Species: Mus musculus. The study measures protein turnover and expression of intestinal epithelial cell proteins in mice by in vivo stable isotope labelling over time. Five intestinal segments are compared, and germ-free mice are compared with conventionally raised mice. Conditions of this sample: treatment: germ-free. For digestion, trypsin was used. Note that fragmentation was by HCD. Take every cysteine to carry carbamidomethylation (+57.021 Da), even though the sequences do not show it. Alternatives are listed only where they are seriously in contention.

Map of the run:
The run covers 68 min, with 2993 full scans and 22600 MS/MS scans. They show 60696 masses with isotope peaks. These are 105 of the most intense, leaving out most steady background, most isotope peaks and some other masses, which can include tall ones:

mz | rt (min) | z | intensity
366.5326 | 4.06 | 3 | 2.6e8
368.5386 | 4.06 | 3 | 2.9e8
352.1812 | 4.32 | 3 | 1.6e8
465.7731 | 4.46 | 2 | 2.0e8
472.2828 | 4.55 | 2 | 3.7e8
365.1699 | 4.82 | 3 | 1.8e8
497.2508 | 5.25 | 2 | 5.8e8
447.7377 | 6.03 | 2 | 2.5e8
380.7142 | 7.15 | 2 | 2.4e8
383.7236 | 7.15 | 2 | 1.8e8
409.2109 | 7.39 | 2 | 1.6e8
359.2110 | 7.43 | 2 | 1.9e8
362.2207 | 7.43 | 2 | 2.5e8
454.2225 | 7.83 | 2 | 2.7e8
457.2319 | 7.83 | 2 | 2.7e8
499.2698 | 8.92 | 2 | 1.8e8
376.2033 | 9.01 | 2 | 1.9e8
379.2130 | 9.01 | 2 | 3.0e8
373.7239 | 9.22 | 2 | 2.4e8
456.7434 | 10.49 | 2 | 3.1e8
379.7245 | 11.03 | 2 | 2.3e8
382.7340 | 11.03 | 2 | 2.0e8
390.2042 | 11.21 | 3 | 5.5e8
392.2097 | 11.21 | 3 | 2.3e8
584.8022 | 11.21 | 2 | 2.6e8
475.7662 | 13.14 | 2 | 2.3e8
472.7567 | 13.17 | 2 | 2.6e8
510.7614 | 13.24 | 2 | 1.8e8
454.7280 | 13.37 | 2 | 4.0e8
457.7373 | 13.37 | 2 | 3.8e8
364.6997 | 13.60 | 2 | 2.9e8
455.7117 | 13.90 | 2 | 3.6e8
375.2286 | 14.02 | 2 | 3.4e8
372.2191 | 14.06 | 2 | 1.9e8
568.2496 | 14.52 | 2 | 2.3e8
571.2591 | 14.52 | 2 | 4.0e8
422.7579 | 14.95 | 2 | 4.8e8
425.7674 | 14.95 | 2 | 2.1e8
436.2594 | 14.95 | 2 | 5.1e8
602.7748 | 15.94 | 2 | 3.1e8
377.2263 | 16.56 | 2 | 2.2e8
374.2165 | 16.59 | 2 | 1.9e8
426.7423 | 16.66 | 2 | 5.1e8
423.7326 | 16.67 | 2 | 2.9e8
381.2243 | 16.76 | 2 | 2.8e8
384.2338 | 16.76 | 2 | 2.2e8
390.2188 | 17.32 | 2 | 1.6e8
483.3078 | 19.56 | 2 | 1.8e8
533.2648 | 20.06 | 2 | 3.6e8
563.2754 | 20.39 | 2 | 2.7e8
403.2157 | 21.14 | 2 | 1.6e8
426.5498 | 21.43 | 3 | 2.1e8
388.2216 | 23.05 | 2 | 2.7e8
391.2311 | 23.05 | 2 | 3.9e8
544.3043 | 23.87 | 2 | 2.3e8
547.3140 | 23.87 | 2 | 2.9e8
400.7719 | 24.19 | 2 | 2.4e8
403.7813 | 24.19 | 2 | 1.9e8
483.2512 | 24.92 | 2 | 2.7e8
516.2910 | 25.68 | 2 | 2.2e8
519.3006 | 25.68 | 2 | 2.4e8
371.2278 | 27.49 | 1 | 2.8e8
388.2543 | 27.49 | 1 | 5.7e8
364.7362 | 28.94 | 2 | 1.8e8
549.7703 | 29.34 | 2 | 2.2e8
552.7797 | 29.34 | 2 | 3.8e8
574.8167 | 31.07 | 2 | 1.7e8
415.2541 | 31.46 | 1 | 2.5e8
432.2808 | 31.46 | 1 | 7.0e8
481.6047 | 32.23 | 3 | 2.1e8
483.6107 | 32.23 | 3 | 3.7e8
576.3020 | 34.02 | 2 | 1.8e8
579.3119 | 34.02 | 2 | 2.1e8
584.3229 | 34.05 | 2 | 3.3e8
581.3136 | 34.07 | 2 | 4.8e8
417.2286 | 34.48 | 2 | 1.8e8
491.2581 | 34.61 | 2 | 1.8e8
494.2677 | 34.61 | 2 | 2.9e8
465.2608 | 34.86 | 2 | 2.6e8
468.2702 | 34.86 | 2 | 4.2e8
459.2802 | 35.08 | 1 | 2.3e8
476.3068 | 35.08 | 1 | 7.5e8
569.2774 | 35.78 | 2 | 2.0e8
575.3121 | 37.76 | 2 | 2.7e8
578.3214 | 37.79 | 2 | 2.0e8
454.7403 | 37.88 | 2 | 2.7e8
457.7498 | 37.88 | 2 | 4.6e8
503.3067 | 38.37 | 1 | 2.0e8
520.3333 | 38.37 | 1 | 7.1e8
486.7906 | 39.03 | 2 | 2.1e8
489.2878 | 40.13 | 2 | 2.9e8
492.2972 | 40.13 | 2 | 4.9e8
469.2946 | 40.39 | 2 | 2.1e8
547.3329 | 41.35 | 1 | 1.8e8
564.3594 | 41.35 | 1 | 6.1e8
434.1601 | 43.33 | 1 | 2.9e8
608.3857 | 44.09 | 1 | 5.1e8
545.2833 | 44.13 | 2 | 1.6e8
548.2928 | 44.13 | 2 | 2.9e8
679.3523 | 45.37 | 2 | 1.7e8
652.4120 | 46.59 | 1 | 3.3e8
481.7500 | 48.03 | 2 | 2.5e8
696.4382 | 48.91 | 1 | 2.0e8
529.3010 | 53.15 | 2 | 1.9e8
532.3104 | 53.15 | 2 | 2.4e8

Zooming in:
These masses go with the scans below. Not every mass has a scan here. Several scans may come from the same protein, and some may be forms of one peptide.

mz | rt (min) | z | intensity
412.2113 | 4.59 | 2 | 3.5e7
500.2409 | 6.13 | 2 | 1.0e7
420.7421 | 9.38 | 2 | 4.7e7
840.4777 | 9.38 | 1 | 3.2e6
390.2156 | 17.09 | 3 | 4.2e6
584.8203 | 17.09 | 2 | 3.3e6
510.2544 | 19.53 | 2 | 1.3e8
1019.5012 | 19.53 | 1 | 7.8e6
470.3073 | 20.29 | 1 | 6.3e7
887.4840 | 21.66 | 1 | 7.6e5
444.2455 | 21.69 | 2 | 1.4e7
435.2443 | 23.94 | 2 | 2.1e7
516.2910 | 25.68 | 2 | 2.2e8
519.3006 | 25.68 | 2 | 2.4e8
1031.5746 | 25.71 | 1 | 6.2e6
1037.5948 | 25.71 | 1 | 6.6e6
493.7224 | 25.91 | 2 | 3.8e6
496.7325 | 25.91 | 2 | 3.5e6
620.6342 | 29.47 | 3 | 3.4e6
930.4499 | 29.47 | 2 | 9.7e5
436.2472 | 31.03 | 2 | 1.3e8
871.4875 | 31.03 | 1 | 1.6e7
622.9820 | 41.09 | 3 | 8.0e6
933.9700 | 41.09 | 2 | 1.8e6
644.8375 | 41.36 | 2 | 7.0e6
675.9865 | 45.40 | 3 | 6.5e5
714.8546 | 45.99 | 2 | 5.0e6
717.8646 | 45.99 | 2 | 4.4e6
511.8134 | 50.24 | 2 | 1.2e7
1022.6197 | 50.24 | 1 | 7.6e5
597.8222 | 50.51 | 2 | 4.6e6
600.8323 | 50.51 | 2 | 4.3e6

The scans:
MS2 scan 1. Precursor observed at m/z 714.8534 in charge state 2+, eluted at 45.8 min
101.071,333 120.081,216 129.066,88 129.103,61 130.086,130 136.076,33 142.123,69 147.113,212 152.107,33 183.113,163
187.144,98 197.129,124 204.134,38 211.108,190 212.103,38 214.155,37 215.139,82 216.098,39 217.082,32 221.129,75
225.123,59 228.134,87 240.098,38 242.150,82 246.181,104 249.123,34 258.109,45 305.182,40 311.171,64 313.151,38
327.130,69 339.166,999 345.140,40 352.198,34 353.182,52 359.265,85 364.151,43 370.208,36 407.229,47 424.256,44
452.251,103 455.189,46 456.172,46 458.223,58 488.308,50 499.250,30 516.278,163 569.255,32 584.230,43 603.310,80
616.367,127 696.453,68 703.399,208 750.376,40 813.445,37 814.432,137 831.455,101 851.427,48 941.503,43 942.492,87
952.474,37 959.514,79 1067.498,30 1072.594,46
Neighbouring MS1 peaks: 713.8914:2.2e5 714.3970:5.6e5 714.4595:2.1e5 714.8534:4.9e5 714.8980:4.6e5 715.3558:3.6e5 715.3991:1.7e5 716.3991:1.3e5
Ranked matches:
* LTFDTTFSPNTGK	99%
Protein: Non-selective voltage-gated ion channel VDAC2 (Vdac2, Q60930)
Ions assigned: 147.113 (y_1), 204.134 (y_2), 305.182 (y_3), 516.278 (y_5), 603.310 (y_6), 750.376 (y_7), 851.427 (y_8), 952.474 (y_9), 1067.498 (y_10), 215.139 (b_2), 129.103 (y_1-H2O), 130.086 (y_1-NH3), 499.250 (y_5-NH3), 197.129 (b_2-H2O), 187.144 (a_2), 313.151 (int PNT), 364.151 (int TFD), 120.081 (imm F)

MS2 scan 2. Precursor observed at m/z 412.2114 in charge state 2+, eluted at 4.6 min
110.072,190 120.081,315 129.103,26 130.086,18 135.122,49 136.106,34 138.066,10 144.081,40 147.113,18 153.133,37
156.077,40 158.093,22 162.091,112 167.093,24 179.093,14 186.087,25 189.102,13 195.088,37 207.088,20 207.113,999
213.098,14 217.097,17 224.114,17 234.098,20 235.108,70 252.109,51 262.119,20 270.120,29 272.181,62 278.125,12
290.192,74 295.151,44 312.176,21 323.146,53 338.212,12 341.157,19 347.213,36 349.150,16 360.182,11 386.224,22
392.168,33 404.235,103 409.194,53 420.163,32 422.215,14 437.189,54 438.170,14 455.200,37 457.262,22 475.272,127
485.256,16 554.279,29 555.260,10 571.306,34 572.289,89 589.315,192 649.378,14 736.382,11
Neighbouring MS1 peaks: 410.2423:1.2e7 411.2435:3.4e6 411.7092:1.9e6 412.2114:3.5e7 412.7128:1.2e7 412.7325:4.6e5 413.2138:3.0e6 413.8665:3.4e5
Ranked matches:
* SFNAGGHK[+6.0201]	99%
Protein: Non-selective voltage-gated ion channel VDAC2 (Vdac2, Q60930)
Ions assigned: 153.133 (y_1), 290.192 (y_2), 347.213 (y_3), 404.235 (y_4), 475.272 (y_5), 589.315 (y_6), 736.382 (y_7), 235.108 (b_2), 349.150 (b_3), 135.122 (y_1-H2O), 136.106 (y_1-NH3), 272.181 (y_2-H2O), 386.224 (y_4-H2O), 572.289 (y_6-NH3), 360.182 (y_7-NH3++), 217.097 (b_2-H2O), 207.113 (a_2), 158.093 (int NA-CO), 167.093 (int GH-CO), 186.087 (int NA), 195.088 (int GH), 252.109 (int GGH), 262.119 (int FN), 323.146 (int AGGH), 110.072 (imm H), 120.081 (imm F)

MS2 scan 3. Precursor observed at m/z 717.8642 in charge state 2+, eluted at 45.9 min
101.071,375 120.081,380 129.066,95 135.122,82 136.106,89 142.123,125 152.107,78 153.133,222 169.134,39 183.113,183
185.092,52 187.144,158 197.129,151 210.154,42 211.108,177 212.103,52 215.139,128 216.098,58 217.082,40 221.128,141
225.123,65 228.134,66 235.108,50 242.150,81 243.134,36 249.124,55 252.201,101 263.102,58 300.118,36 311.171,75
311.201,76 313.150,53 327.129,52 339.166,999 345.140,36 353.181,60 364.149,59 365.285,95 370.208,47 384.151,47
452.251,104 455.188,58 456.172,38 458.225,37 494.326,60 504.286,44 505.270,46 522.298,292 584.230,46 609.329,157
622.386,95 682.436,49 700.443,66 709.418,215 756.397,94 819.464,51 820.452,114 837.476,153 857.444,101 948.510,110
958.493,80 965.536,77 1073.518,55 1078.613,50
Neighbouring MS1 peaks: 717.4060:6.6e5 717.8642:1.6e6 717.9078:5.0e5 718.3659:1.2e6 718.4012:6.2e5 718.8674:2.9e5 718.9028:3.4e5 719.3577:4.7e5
Relative to scan 1, this peptide measures about 6.02 Da heavier. Shared peaks include that scan's b_2. Moved by the same mass: scan 1's y_1 to 153.133, y_2 to 210.154, y_3 to 311.201, y_5 to 522.298, y_6 to 609.329.
Ranked matches:
* LTFDTTFSPNTGK[+6.0201]	99%
Protein: Non-selective voltage-gated ion channel VDAC2 (Vdac2, Q60930)
Ions assigned: 153.133 (y_1), 210.154 (y_2), 311.201 (y_3), 522.298 (y_5), 609.329 (y_6), 756.397 (y_7), 857.444 (y_8), 958.493 (y_9), 1073.518 (y_10), 215.139 (b_2), 135.122 (y_1-H2O), 136.106 (y_1-NH3), 504.286 (y_5-H2O), 505.270 (y_5-NH3), 197.129 (b_2-H2O), 187.144 (a_2), 313.150 (int PNT), 364.149 (int TFD), 120.081 (imm F)

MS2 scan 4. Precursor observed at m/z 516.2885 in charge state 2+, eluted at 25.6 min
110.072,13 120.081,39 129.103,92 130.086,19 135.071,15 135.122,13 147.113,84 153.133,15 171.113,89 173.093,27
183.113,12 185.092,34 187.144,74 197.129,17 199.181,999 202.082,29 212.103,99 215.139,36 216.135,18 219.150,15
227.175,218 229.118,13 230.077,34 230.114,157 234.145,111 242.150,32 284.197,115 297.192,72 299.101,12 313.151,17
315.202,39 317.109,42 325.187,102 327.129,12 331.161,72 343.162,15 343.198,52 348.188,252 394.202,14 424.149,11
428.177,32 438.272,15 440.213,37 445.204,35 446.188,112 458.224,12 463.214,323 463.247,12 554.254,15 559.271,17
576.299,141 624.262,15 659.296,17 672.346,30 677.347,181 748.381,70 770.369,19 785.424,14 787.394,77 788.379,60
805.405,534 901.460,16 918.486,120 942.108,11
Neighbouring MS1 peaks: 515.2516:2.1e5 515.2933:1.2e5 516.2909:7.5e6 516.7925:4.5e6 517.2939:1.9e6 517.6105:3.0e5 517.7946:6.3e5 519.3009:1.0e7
Ranked matches:
* ILGATIDNSK	99%
Protein: Keratin, type I cytoskeletal 19 (Krt19, P19001) (or a close relative)
Ions assigned: 147.113 (y_1), 234.145 (y_2), 348.188 (y_3), 463.214 (y_4), 576.299 (y_5), 677.347 (y_6), 748.381 (y_7), 805.405 (y_8), 918.486 (y_9), 227.175 (b_2), 284.197 (b_3), 129.103 (y_1-H2O), 130.086 (y_1-NH3), 216.135 (y_2-H2O), 331.161 (y_3-NH3), 445.204 (y_4-H2O), 446.188 (y_4-NH3), 559.271 (y_5-NH3), 787.394 (y_8-H2O), 788.379 (y_8-NH3), 394.202 (y_8-H2O++), 901.460 (y_9-NH3), 438.272 (b_5-H2O), 199.181 (a_2), 171.113 (int LG), 173.093 (int AT), 187.144 (int TI-CO), 197.129 (int TI-H2O), 202.082 (int NS), 212.103 (int GAT-H2O), 215.139 (int TI), 229.118 (int ID), 230.077 (int DN), 230.114 (int GAT), 242.150 (int LGA), 299.101 (int DNS-H2O), 317.109 (int DNS), 343.162 (int IDN), 343.198 (int LGAT)

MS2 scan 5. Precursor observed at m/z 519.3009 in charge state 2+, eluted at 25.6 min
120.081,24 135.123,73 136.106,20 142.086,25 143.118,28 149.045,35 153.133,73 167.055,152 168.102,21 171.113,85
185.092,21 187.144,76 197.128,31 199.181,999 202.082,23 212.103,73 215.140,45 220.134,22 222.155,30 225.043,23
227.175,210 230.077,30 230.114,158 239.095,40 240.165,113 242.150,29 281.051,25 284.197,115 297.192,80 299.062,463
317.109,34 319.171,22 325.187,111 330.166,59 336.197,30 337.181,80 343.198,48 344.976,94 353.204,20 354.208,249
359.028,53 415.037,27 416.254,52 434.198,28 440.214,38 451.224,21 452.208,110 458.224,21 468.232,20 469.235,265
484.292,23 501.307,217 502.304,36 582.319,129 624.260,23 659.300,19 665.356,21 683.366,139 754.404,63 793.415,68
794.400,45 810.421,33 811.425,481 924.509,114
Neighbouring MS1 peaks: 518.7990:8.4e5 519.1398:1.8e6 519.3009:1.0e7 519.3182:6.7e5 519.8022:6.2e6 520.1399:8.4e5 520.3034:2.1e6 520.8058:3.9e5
Relative to scan 4, this peptide measures about 6.02 Da heavier. The peaks in common include that scan's b_2 and b_3. Moved by the same mass: scan 4's y_1 to 153.133, y_2 to 240.165, y_3 to 354.208, y_4 to 469.235, y_5 to 582.319.
Ranked matches:
* ILGATIDNSK[+6.0201]	99%
Protein: Keratin, type I cytoskeletal 19 (Krt19, P19001) (or a close relative)
Ions assigned: 153.133 (y_1), 240.165 (y_2), 354.208 (y_3), 469.235 (y_4), 582.319 (y_5), 683.366 (y_6), 754.404 (y_7), 811.425 (y_8), 924.509 (y_9), 227.175 (b_2), 284.197 (b_3), 135.123 (y_1-H2O), 136.106 (y_1-NH3), 222.155 (y_2-H2O), 336.197 (y_3-H2O), 337.181 (y_3-NH3), 451.224 (y_4-H2O), 452.208 (y_4-NH3), 665.356 (y_6-H2O), 793.415 (y_8-H2O), 794.400 (y_8-NH3), 199.181 (a_2), 143.118 (int LG-CO), 171.113 (int LG), 187.144 (int TI-CO), 197.128 (int TI-H2O), 202.082 (int NS), 212.103 (int GAT-H2O), 215.140 (int TI), 230.077 (int DN), 230.114 (int GAT), 242.150 (int LGA), 317.109 (int DNS), 330.166 (int TID), 343.198 (int LGAT)

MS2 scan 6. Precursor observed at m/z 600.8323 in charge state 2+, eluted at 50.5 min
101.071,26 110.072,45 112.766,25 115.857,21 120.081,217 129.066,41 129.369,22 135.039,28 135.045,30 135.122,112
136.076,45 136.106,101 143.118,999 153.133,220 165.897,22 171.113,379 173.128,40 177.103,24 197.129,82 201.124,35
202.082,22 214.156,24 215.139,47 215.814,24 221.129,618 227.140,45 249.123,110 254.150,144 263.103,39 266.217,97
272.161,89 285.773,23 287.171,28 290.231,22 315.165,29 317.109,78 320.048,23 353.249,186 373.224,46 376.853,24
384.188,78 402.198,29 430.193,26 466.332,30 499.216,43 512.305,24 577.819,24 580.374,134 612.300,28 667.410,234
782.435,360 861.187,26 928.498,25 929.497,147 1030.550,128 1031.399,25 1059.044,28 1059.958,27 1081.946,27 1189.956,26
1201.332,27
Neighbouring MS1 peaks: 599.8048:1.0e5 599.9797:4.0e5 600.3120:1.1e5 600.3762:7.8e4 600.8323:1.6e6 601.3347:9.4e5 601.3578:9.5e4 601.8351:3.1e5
Ranked matches:
* GITFDSGGISIK[+6.0201]	99%
Protein: Cytosol aminopeptidase (Lap3, Q9CPY7)
Ions assigned: 153.133 (y_1), 266.217 (y_2), 353.249 (y_3), 466.332 (y_4), 580.374 (y_6), 667.410 (y_7), 782.435 (y_8), 929.497 (y_9), 1030.550 (y_10), 171.113 (b_2), 272.161 (b_3), 135.122 (y_1-H2O), 136.106 (y_1-NH3), 254.150 (b_3-H2O), 143.118 (a_2), 173.128 (int IS-CO), 197.129 (int IT-H2O), 201.124 (int IS), 202.082 (int SGG), 215.139 (int IT), 221.129 (int TF-CO), 249.123 (int TF), 263.103 (int FD), 315.165 (int SGGI), 317.109 (int DSGG), 120.081 (imm F)

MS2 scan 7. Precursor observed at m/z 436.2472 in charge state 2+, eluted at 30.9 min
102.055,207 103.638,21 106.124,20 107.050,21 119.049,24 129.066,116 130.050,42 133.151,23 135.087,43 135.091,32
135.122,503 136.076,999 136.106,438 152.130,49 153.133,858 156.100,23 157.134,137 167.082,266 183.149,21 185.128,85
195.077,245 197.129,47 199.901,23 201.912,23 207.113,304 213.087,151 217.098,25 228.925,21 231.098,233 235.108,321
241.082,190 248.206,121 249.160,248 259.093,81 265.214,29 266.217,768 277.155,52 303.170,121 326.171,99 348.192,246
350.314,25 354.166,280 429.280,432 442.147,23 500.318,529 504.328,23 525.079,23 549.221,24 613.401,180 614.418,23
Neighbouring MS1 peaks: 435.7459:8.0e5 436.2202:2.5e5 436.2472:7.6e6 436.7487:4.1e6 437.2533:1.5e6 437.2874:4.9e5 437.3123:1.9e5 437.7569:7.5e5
Ranked matches:
* EELAYLK[+6.0201]	99%
Protein: Keratin, type I cytoskeletal 19 (Krt19, P19001) (or a close relative)
Ions assigned: 153.133 (y_1), 266.217 (y_2), 429.280 (y_3), 500.318 (y_4), 613.401 (y_5), 259.093 (b_2), 135.122 (y_1-H2O), 136.106 (y_1-NH3), 248.206 (y_2-H2O), 241.082 (b_2-H2O), 354.166 (b_3-H2O), 102.055 (a_1), 231.098 (a_2), 157.134 (int LA-CO), 185.128 (int LA), 207.113 (int AY-CO), 235.108 (int AY), 249.160 (int YL-CO), 277.155 (int YL), 348.192 (int LAY), 136.076 (imm Y)

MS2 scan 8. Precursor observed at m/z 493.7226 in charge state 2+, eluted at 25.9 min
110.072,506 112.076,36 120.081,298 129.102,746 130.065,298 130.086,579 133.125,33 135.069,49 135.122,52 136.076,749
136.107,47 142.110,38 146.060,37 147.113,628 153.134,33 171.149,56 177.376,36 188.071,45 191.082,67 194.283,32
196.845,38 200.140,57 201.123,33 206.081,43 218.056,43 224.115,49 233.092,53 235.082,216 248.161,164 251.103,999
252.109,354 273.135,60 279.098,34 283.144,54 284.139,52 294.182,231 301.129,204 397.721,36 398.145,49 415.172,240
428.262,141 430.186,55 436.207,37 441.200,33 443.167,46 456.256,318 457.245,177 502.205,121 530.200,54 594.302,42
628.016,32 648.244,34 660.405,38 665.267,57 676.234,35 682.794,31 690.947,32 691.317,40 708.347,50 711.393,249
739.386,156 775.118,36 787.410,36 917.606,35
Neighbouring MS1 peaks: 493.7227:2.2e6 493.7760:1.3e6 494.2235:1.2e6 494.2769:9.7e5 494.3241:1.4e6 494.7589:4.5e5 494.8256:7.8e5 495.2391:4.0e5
Ranked matches:
* DYNHYFK	99%
Protein: Keratin, type I cytoskeletal 19 (Krt19, P19001) (or a close relative)
Ions assigned: 147.113 (y_1), 294.182 (y_2), 457.245 (y_3), 594.302 (y_4), 708.347 (y_5), 436.207 (y_6++), 279.098 (b_2), 530.200 (b_4), 129.102 (y_1-H2O), 130.086 (y_1-NH3), 691.317 (y_5-NH3), 676.234 (b_5-NH3), 251.103 (a_2), 502.205 (a_4), 224.115 (int NH-CO), 252.109 (int NH), 273.135 (int HY-CO), 301.129 (int HY), 415.172 (int YNH), 110.072 (imm H), 120.081 (imm F), 136.076 (imm Y)

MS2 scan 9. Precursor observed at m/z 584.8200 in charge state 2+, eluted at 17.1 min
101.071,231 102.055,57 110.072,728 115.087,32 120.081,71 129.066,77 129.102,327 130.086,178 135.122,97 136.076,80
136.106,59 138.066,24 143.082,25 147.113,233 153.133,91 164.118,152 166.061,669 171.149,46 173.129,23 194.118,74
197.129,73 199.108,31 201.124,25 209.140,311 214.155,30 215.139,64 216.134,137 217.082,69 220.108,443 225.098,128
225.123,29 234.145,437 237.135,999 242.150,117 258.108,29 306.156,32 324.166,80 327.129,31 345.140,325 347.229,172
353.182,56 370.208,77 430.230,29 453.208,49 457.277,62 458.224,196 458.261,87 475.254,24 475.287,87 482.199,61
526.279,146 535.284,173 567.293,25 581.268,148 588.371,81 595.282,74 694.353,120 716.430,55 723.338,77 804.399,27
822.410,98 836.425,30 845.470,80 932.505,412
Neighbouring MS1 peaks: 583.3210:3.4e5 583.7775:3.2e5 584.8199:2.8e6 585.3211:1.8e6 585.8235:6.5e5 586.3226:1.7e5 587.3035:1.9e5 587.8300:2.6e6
Ranked matches:
* VHSEQIQISK	99%
Protein: Keratin, type I cytoskeletal 19 (Krt19, P19001) (or a close relative)
Ions assigned: 147.113 (y_1), 234.145 (y_2), 347.229 (y_3), 475.287 (y_4), 588.371 (y_5), 716.430 (y_6), 845.470 (y_7), 932.505 (y_8), 535.284 (y_9++), 237.135 (b_2), 324.166 (b_3), 453.208 (b_4), 581.268 (b_5), 694.353 (b_6), 822.410 (b_7), 129.102 (y_1-H2O), 130.086 (y_1-NH3), 216.134 (y_2-H2O), 457.277 (y_4-H2O), 458.261 (y_4-NH3), 526.279 (y_9-H2O++), 306.156 (b_3-H2O), 804.399 (b_7-H2O), 209.140 (a_2), 173.129 (int IS-CO), 201.124 (int IS), 214.155 (int QI-CO), 217.082 (int SE), 225.098 (int HS), 242.150 (int QI), 258.108 (int EQ), 327.129 (int SEQ-H2O), 345.140 (int SEQ), 370.208 (int QIQ), 458.224 (int SEQI), 482.199 (int HSEQ), 101.071 (imm Q), 102.055 (imm E), 110.072 (imm H)

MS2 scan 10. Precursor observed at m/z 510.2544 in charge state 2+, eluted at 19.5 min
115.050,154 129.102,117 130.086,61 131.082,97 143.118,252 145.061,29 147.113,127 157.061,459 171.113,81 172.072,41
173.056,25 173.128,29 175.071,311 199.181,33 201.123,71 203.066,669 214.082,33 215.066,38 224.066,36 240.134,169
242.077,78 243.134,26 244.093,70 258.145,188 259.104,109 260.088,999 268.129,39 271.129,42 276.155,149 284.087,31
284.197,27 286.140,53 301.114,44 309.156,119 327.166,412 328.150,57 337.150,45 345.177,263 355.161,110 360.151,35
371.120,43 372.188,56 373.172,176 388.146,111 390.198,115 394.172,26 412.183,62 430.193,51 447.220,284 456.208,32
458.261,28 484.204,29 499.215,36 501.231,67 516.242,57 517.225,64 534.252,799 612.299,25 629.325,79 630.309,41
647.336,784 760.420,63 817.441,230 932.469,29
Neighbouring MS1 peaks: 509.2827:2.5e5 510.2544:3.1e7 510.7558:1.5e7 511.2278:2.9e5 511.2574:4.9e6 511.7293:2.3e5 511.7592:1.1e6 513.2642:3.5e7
Ranked matches:
* SDGLLSGNEK	99%
Protein: Keratin, type I cytoskeletal 19 (Krt19, P19001) (or a close relative)
Ions assigned: 147.113 (y_1), 276.155 (y_2), 390.198 (y_3), 447.220 (y_4), 534.252 (y_5), 647.336 (y_6), 760.420 (y_7), 817.441 (y_8), 932.469 (y_9), 203.066 (b_2), 260.088 (b_3), 373.172 (b_4), 630.309 (b_7), 129.102 (y_1-H2O), 130.086 (y_1-NH3), 258.145 (y_2-H2O), 372.188 (y_3-H2O), 430.193 (y_4-NH3), 516.242 (y_5-H2O), 517.225 (y_5-NH3), 629.325 (y_6-H2O), 242.077 (b_3-H2O), 355.161 (b_4-H2O), 612.299 (b_7-H2O), 175.071 (a_2), 345.177 (a_4), 143.118 (int GL-CO), 145.061 (int SG), 171.113 (int GL), 172.072 (int GN), 173.056 (int DG), 173.128 (int LS-CO), 201.123 (int LS), 244.093 (int NE), 259.104 (int SGN), 284.197 (int GLL), 286.140 (int DGL), 301.114 (int GNE), 388.146 (int SGNE)

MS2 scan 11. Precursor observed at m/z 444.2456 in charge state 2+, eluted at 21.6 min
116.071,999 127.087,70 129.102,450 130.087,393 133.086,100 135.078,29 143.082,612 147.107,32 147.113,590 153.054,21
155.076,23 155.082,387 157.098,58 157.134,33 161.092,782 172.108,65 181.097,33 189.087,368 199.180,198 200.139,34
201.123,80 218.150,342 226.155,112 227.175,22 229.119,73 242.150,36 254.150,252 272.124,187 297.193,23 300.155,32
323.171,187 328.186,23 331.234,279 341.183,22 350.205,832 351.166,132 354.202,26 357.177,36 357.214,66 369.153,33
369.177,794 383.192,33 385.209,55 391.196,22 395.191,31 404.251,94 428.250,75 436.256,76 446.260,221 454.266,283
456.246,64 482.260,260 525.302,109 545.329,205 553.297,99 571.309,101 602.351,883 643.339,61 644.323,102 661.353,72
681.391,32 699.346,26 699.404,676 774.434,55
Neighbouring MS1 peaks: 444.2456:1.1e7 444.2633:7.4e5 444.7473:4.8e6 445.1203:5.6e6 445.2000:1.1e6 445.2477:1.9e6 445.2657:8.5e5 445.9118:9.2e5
Ranked matches:
* STPGVDLAK	99%
Protein: Keratin, type I cytoskeletal 19 (Krt19, P19001) (or a close relative)
Ions assigned: 147.113 (y_1), 218.150 (y_2), 331.234 (y_3), 446.260 (y_4), 545.329 (y_5), 602.351 (y_6), 699.404 (y_7), 350.205 (y_7++), 189.087 (b_2), 129.102 (y_1-H2O), 130.087 (y_1-NH3), 200.139 (y_2-H2O), 201.123 (y_2-NH3), 428.250 (y_4-H2O), 681.391 (y_7-H2O), 161.092 (a_2), 127.087 (int PG-CO), 155.082 (int PG), 157.098 (int GV), 229.119 (int DL), 254.150 (int PGV), 272.124 (int GVD), 300.155 (int DLA), 328.186 (int VDL), 369.177 (int PGVD), 385.209 (int GVDL), 482.260 (int PGVDL), 553.297 (int PGVDLA)

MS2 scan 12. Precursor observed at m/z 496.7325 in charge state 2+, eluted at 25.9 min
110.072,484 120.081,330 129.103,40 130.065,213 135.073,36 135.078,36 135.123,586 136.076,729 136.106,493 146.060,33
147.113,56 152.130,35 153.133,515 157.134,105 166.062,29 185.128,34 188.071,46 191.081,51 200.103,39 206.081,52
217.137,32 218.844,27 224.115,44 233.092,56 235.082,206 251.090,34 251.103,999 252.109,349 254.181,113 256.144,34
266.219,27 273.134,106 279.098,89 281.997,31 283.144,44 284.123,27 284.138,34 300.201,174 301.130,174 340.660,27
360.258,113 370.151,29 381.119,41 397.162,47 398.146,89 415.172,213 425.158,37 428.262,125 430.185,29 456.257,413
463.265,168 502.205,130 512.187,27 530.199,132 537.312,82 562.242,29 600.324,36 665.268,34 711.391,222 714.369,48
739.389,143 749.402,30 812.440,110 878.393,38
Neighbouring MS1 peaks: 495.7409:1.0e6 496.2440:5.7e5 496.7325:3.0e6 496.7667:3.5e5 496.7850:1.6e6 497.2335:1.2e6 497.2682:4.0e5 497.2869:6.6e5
Relative to scan 8, this peptide measures about 6.02 Da heavier. Shared peaks include scan 8's b_2 and b_4. Shifted by that mass: that scan's y_1 to 153.133, y_2 to 300.201, y_3 to 463.265, y_4 to 600.324, y_5 to 714.369.
Ranked matches:
* DYNHYFK[+6.0201]	99%
Protein: Keratin, type I cytoskeletal 19 (Krt19, P19001) (or a close relative)
Ions assigned: 153.133 (y_1), 300.201 (y_2), 463.265 (y_3), 600.324 (y_4), 714.369 (y_5), 279.098 (b_2), 530.199 (b_4), 135.123 (y_1-H2O), 136.106 (y_1-NH3), 512.187 (b_4-H2O), 251.103 (a_2), 502.205 (a_4), 224.115 (int NH-CO), 252.109 (int NH), 273.134 (int HY-CO), 301.130 (int HY), 415.172 (int YNH), 562.242 (int NHYF), 110.072 (imm H), 120.081 (imm F), 136.076 (imm Y)

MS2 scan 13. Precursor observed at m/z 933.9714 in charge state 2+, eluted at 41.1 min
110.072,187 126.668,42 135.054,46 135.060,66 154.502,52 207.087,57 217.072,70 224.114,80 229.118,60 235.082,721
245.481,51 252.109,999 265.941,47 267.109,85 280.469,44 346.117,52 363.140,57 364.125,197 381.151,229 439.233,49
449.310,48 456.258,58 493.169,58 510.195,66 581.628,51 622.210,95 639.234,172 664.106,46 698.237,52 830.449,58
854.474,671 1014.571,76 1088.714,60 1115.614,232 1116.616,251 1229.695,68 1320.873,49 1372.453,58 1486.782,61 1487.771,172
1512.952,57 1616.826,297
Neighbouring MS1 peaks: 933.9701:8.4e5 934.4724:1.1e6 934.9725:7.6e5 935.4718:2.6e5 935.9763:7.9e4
Ranked matches:
* NHEEEITALRSQVGGQV	90%
Protein: Keratin, type I cytoskeletal 19 (Krt19, P19001) (or a close relative)
Ions assigned: 830.449 (y_8), 1014.571 (y_10), 1115.614 (y_11), 1486.782 (y_14), 252.109 (b_2), 381.151 (b_3), 510.195 (b_4), 639.234 (b_5), 229.118 (y_2-NH3), 235.082 (b_2-NH3), 363.140 (b_3-H2O), 364.125 (b_3-NH3), 493.169 (b_4-NH3), 622.210 (b_5-NH3), 224.114 (a_2), 267.109 (int HE), 110.072 (imm H), 1116.616 (y_11 isotope)

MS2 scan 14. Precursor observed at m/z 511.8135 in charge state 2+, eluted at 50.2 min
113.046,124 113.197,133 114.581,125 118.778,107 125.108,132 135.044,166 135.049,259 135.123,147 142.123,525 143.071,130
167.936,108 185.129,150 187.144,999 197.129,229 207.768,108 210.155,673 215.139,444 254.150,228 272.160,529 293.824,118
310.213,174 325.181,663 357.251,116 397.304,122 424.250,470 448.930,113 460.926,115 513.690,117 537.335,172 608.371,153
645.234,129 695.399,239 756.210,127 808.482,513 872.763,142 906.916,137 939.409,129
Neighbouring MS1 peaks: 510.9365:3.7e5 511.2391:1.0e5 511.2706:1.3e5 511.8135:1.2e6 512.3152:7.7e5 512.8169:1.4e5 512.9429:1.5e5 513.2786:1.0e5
Ranked matches:
* LTLSALVDGK[+6.0201]	99%
Protein: Non-selective voltage-gated ion channel VDAC2 (Vdac2, Q60930)
Ions assigned: 210.155 (y_2), 325.181 (y_3), 424.250 (y_4), 537.335 (y_5), 608.371 (y_6), 695.399 (y_7), 808.482 (y_8), 215.139 (b_2), 135.123 (y_1-H2O), 197.129 (b_2-H2O), 310.213 (b_3-H2O), 187.144 (a_2), 185.129 (int AL), 254.150 (int LSA-H2O), 272.160 (int LSA)

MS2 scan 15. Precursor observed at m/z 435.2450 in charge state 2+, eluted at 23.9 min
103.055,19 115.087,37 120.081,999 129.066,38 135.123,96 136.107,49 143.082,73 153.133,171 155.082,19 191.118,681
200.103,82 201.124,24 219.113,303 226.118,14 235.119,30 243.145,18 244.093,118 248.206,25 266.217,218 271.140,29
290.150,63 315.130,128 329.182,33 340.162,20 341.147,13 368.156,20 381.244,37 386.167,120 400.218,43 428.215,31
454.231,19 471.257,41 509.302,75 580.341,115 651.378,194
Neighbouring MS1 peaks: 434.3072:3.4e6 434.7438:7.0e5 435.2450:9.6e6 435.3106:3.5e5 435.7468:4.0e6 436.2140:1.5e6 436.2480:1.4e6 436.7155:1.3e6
Ranked matches:
* AFAAGADIK[+6.0201]	99%
Protein: Enoyl-CoA hydratase, mitochondrial (Echs1, Q8BH95)
Ions assigned: 153.133 (y_1), 266.217 (y_2), 381.244 (y_3), 509.302 (y_5), 580.341 (y_6), 651.378 (y_7), 219.113 (b_2), 290.150 (b_3), 135.123 (y_1-H2O), 136.107 (y_1-NH3), 248.206 (y_2-H2O), 191.118 (a_2), 115.087 (int AA-CO), 129.066 (int AG), 143.082 (int AA), 200.103 (int AAG), 244.093 (int GAD), 271.140 (int AAGA), 315.130 (int AGAD), 120.081 (imm F)

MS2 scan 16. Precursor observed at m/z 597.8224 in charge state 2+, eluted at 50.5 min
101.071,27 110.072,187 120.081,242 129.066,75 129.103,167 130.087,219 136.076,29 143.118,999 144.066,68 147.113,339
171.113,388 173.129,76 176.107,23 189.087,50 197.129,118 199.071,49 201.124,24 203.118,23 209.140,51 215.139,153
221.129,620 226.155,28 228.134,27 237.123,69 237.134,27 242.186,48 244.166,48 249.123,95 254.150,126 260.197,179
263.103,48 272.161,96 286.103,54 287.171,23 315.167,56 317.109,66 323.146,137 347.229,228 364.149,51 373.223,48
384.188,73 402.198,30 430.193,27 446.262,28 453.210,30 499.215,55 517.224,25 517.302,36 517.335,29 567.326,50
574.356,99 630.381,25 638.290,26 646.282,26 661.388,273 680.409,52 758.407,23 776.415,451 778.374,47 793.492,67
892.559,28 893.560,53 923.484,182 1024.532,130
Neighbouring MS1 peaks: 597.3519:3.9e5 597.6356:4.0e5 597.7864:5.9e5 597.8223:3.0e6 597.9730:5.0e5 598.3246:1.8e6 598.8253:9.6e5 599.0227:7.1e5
Relative to scan 6, this peptide measures about 6.02 Da lighter. The peaks in common include scan 6's b_2 and b_3. Moved by the same mass: that scan's y_1 to 147.113, y_2 to 260.197, y_3 to 347.229, y_6 to 574.356, y_7 to 661.388.
Ranked matches:
* GITFDSGGISIK	99%
Protein: Cytosol aminopeptidase (Lap3, Q9CPY7)
Ions assigned: 147.113 (y_1), 260.197 (y_2), 347.229 (y_3), 517.335 (y_5), 574.356 (y_6), 661.388 (y_7), 776.415 (y_8), 923.484 (y_9), 1024.532 (y_10), 171.113 (b_2), 272.161 (b_3), 129.103 (y_1-H2O), 130.087 (y_1-NH3), 242.186 (y_2-H2O), 758.407 (y_8-H2O), 254.150 (b_3-H2O), 143.118 (a_2), 244.166 (a_3), 173.129 (int IS-CO), 197.129 (int IT-H2O), 201.124 (int IS), 215.139 (int IT), 221.129 (int TF-CO), 228.134 (int GGI), 249.123 (int TF), 263.103 (int FD), 315.167 (int SGGI), 317.109 (int DSGG), 364.149 (int TFD), 120.081 (imm F)

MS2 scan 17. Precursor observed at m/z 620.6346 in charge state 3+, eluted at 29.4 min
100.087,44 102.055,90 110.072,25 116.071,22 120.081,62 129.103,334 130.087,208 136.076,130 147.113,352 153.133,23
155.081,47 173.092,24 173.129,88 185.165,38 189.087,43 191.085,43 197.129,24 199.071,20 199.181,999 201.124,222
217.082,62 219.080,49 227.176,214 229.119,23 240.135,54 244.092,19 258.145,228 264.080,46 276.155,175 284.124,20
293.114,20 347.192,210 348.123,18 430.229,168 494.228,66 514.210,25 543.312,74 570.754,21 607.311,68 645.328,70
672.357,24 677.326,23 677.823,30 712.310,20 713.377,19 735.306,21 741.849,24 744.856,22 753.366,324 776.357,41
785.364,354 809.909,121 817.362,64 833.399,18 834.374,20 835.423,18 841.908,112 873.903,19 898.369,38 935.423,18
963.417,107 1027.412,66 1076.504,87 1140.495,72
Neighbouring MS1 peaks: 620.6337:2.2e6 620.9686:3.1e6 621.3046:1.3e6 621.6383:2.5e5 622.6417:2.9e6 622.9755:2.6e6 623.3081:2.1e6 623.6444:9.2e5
Ranked matches:
* ILSEM[+15.9949]RSQYEIM[+15.9949]AEK	99%
Protein: Keratin, type I cytoskeletal 19 (Krt19, P19001) (or a close relative)
Ions assigned: 147.113 (y_1), 276.155 (y_2), 347.192 (y_3), 494.228 (y_4), 607.311 (y_5), 817.362 (y_13++), 873.903 (y_14++), 227.176 (b_2), 129.103 (y_1-H2O), 130.087 (y_1-NH3), 258.145 (y_2-H2O), 430.229 (y_4-CH4SO), 543.312 (y_5-CH4SO), 672.357 (y_6-CH4SO), 835.423 (y_7-CH4SO), 785.364 (y_13-CH4SO++), 841.908 (y_14-CH4SO++), 199.181 (a_2), 173.129 (int LS-CO), 189.087 (int SE-CO), 191.085 (int M[+15.9949]A-CO), 199.071 (int SE-H2O), 201.124 (int LS), 217.082 (int SE), 219.080 (int M[+15.9949]A), 293.114 (int YE), 348.123 (int M[+15.9949]AE), 102.055 (imm E), 136.076 (imm Y)

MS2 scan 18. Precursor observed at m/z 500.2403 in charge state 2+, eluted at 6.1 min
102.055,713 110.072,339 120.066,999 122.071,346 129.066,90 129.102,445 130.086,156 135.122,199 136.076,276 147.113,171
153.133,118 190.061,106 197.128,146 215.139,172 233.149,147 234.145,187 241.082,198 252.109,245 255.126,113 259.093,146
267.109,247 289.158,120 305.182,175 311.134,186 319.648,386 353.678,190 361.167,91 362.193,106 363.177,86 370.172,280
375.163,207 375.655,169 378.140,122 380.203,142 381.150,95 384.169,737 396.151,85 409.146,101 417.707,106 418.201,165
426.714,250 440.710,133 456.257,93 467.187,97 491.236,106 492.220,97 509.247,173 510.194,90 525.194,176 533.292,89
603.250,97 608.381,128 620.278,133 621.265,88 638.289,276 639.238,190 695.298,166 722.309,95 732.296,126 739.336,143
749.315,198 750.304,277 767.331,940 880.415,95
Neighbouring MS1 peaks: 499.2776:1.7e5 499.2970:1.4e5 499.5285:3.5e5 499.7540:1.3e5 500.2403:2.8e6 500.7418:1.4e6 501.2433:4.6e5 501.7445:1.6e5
Ranked matches:
* KNHEEEIT	98%
Protein: Keratin, type I cytoskeletal 19 (Krt19, P19001) (or a close relative)
Ions assigned: 120.066 (y_1), 233.149 (y_2), 362.193 (y_3), 491.236 (y_4), 620.278 (y_5), 380.203 (b_3), 509.247 (b_4), 255.126 (b_4++), 638.289 (b_5), 319.648 (b_5++), 767.331 (b_6), 384.169 (b_6++), 880.415 (b_7), 440.710 (b_7++), 102.055 (y_1-H2O), 215.139 (y_2-H2O), 363.177 (b_3-NH3), 492.220 (b_4-NH3), 621.265 (b_5-NH3), 311.134 (b_5-NH3++), 749.315 (b_6-H2O), 750.304 (b_6-NH3), 375.163 (b_6-H2O++), 375.655 (b_6-NH3++), 739.336 (a_6), 241.082 (int EE-H2O), 252.109 (int NH), 259.093 (int EE), 267.109 (int HE), 378.140 (int HEE-H2O), 381.150 (int NHE), 396.151 (int HEE), 510.194 (int NHEE), 525.194 (int HEEE), 110.072 (imm H)

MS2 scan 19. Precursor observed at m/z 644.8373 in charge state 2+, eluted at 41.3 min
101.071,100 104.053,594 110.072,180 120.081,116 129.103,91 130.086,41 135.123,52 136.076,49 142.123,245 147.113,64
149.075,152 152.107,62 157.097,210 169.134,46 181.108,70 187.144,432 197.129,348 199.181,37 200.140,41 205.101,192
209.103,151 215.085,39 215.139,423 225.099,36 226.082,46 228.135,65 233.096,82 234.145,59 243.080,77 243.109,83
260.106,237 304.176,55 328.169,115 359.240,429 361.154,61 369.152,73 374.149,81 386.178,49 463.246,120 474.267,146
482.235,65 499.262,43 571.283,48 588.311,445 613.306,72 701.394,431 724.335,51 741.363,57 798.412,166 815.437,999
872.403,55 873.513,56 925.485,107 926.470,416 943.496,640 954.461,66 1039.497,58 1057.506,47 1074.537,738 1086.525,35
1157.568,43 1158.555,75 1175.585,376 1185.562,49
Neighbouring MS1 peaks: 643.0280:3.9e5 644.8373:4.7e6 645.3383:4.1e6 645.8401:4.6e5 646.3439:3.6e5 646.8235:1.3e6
Ranked matches:
* ITMQNLNDRLA	70%
* LTMQNLNDRLA	30%
I/L variants: identical fragment masses.
Protein: Keratin, type I cytoskeletal 19 (Krt19, P19001) (or a close relative)
Ions assigned (best match): 359.240 (y_3), 474.267 (y_4), 588.311 (y_5), 701.394 (y_6), 815.437 (y_7), 943.496 (y_8), 1074.537 (y_9), 1175.585 (y_10), 215.139 (b_2), 571.283 (y_5-NH3), 798.412 (y_7-NH3), 925.485 (y_8-H2O), 926.470 (y_8-NH3), 463.246 (y_8-H2O++), 1057.506 (y_9-NH3), 1157.568 (y_10-H2O), 1158.555 (y_10-NH3), 197.129 (b_2-H2O), 328.169 (b_3-H2O), 187.144 (a_2), 200.140 (int NL-CO), 205.101 (int TM-CO), 215.085 (int TM-H2O), 228.135 (int NL), 233.096 (int TM), 243.109 (int QN), 260.106 (int MQ), 361.154 (int TMQ), 374.149 (int MQN), 386.178 (int NDR), 499.262 (int LNDR), 101.071 (imm Q), 104.053 (imm M)

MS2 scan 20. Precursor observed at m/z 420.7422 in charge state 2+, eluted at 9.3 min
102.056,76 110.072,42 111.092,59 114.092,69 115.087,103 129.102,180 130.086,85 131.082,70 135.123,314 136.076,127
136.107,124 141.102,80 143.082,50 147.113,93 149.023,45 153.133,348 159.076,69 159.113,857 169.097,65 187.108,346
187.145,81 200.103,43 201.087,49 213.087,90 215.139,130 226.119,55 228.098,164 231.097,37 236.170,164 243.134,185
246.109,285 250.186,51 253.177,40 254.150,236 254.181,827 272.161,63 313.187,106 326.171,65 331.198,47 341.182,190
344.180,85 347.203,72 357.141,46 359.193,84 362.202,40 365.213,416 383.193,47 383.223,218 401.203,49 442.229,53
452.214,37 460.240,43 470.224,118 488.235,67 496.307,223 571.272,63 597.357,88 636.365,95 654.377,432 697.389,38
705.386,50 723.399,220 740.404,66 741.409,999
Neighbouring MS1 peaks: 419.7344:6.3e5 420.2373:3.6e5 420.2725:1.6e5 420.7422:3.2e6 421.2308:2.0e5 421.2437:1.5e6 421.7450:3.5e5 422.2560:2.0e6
Ranked matches:
* VSGTLETK[+6.0201]	99%
Protein: Non-selective voltage-gated ion channel VDAC2 (Vdac2, Q60930)
Ions assigned: 153.133 (y_1), 254.181 (y_2), 383.223 (y_3), 496.307 (y_4), 597.357 (y_5), 654.377 (y_6), 741.409 (y_7), 187.108 (b_2), 135.123 (y_1-H2O), 136.107 (y_1-NH3), 236.170 (y_2-H2O), 365.213 (y_3-H2O), 636.365 (y_6-H2O), 723.399 (y_7-H2O), 362.202 (y_7-H2O++), 169.097 (b_2-H2O), 226.119 (b_3-H2O), 159.113 (a_2), 131.082 (int GT-CO), 159.076 (int GT), 187.145 (int TL-CO), 213.087 (int ET-H2O), 215.139 (int TL), 228.098 (int SGT-H2O), 231.097 (int ET), 243.134 (int LE), 246.109 (int SGT), 254.150 (int GTL-H2O), 272.161 (int GTL), 326.171 (int TLE-H2O), 344.180 (int TLE), 359.193 (int SGTL), 401.203 (int GTLE), 102.056 (imm E)

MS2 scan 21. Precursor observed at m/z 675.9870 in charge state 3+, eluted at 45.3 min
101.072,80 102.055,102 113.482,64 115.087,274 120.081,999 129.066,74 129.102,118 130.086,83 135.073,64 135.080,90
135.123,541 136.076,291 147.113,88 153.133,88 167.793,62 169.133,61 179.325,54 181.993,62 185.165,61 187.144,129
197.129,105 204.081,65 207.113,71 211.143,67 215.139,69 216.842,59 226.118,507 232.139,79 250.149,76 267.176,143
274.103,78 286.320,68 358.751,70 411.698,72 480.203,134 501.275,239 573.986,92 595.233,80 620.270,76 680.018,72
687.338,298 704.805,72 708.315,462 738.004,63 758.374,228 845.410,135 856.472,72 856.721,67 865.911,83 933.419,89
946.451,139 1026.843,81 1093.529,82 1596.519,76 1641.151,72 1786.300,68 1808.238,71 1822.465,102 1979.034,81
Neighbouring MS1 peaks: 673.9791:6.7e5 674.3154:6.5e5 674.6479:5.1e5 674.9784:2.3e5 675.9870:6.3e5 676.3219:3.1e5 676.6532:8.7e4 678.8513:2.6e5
Ranked matches:
* DK[+6.0201]DDDLPQFTSAGESFNK[+6.0201]	99%
Protein: Cytosol aminopeptidase (Lap3, Q9CPY7)
Ions assigned: 153.133 (y_1), 267.176 (y_2), 501.275 (y_4), 687.338 (y_6), 758.374 (y_7), 845.410 (y_8), 946.451 (y_9), 1093.529 (y_10), 250.149 (b_2), 480.203 (b_4), 595.233 (b_5), 708.315 (b_6), 933.419 (b_8), 135.123 (y_1-H2O), 232.139 (b_2-H2O), 129.066 (int AG), 211.143 (int LP), 226.118 (int PQ), 274.103 (int GES), 101.072 (imm Q), 102.055 (imm E), 120.081 (imm F)

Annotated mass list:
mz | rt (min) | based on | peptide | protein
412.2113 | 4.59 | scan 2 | SFNAGGHK[+6.0201] | Vdac2
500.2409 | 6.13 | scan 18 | KNHEEEIT | Krt19 (or a close relative)
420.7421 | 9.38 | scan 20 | VSGTLETK[+6.0201] | Vdac2
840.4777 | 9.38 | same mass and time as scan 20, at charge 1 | VSGTLETK[+6.0201] | Vdac2
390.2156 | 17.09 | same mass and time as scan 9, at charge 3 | VHSEQIQISK | Krt19 (or a close relative)
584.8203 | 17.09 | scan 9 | VHSEQIQISK | Krt19 (or a close relative)
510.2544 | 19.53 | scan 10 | SDGLLSGNEK | Krt19 (or a close relative)
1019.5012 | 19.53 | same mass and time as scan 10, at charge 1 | SDGLLSGNEK | Krt19 (or a close relative)
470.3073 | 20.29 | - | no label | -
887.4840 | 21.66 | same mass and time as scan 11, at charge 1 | STPGVDLAK | Krt19 (or a close relative)
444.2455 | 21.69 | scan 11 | STPGVDLAK | Krt19 (or a close relative)
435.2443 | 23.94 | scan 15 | AFAAGADIK[+6.0201] | Echs1
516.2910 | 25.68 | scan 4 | ILGATIDNSK | Krt19 (or a close relative)
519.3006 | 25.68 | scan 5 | ILGATIDNSK[+6.0201] | Krt19 (or a close relative)
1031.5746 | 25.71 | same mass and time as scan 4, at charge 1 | ILGATIDNSK | Krt19 (or a close relative)
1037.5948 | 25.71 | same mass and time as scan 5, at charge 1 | ILGATIDNSK[+6.0201] | Krt19 (or a close relative)
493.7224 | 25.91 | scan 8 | DYNHYFK | Krt19 (or a close relative)
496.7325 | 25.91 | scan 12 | DYNHYFK[+6.0201] | Krt19 (or a close relative)
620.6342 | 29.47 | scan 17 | ILSEM[+15.9949]RSQYEIM[+15.9949]AEK | Krt19 (or a close relative)
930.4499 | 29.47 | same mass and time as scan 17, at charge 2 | ILSEM[+15.9949]RSQYEIM[+15.9949]AEK | Krt19 (or a close relative)
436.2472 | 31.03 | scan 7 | EELAYLK[+6.0201] | Krt19 (or a close relative)
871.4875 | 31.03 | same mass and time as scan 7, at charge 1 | EELAYLK[+6.0201] | Krt19 (or a close relative)
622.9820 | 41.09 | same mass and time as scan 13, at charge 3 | NHEEEITALRSQVGGQV | Krt19 (or a close relative)
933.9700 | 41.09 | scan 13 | NHEEEITALRSQVGGQV | Krt19 (or a close relative)
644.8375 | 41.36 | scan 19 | ITMQNLNDRLA (I or L uncertain) | Krt19 (or a close relative)
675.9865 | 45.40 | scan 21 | DK[+6.0201]DDDLPQFTSAGESFNK[+6.0201] | Lap3
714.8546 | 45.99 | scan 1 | LTFDTTFSPNTGK | Vdac2
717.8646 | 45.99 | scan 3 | LTFDTTFSPNTGK[+6.0201] | Vdac2
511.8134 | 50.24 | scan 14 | LTLSALVDGK[+6.0201] | Vdac2
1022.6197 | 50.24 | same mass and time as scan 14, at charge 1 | LTLSALVDGK[+6.0201] | Vdac2
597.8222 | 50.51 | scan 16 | GITFDSGGISIK | Lap3
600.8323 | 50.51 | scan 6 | GITFDSGGISIK[+6.0201] | Lap3

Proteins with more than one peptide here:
- Scans 1, 2, 3, 14 and 20: 4 peptides of Non-selective voltage-gated ion channel VDAC2 (Vdac2, Q60930). These scans cover residues 66-73, 109-121 and 269-286 of its 295 residues.
- Scans 4, 5, 7, 8, 9, 10, 11, 12, 13, 17, 18 and 19: 10 peptides of Keratin, type I cytoskeletal 19 (Krt19, P19001). These scans cover residues 75-95, 129-135, 144-153, 212-236, 242-265 and 287-296 of its 403 residues. 2 of the peptides could also come from a close relative.
- Scans 6, 16 and 21: 2 peptides of Cytosol aminopeptidase (Lap3, Q9CPY7). These scans cover residues 44-61 and 283-294 of its 519 residues.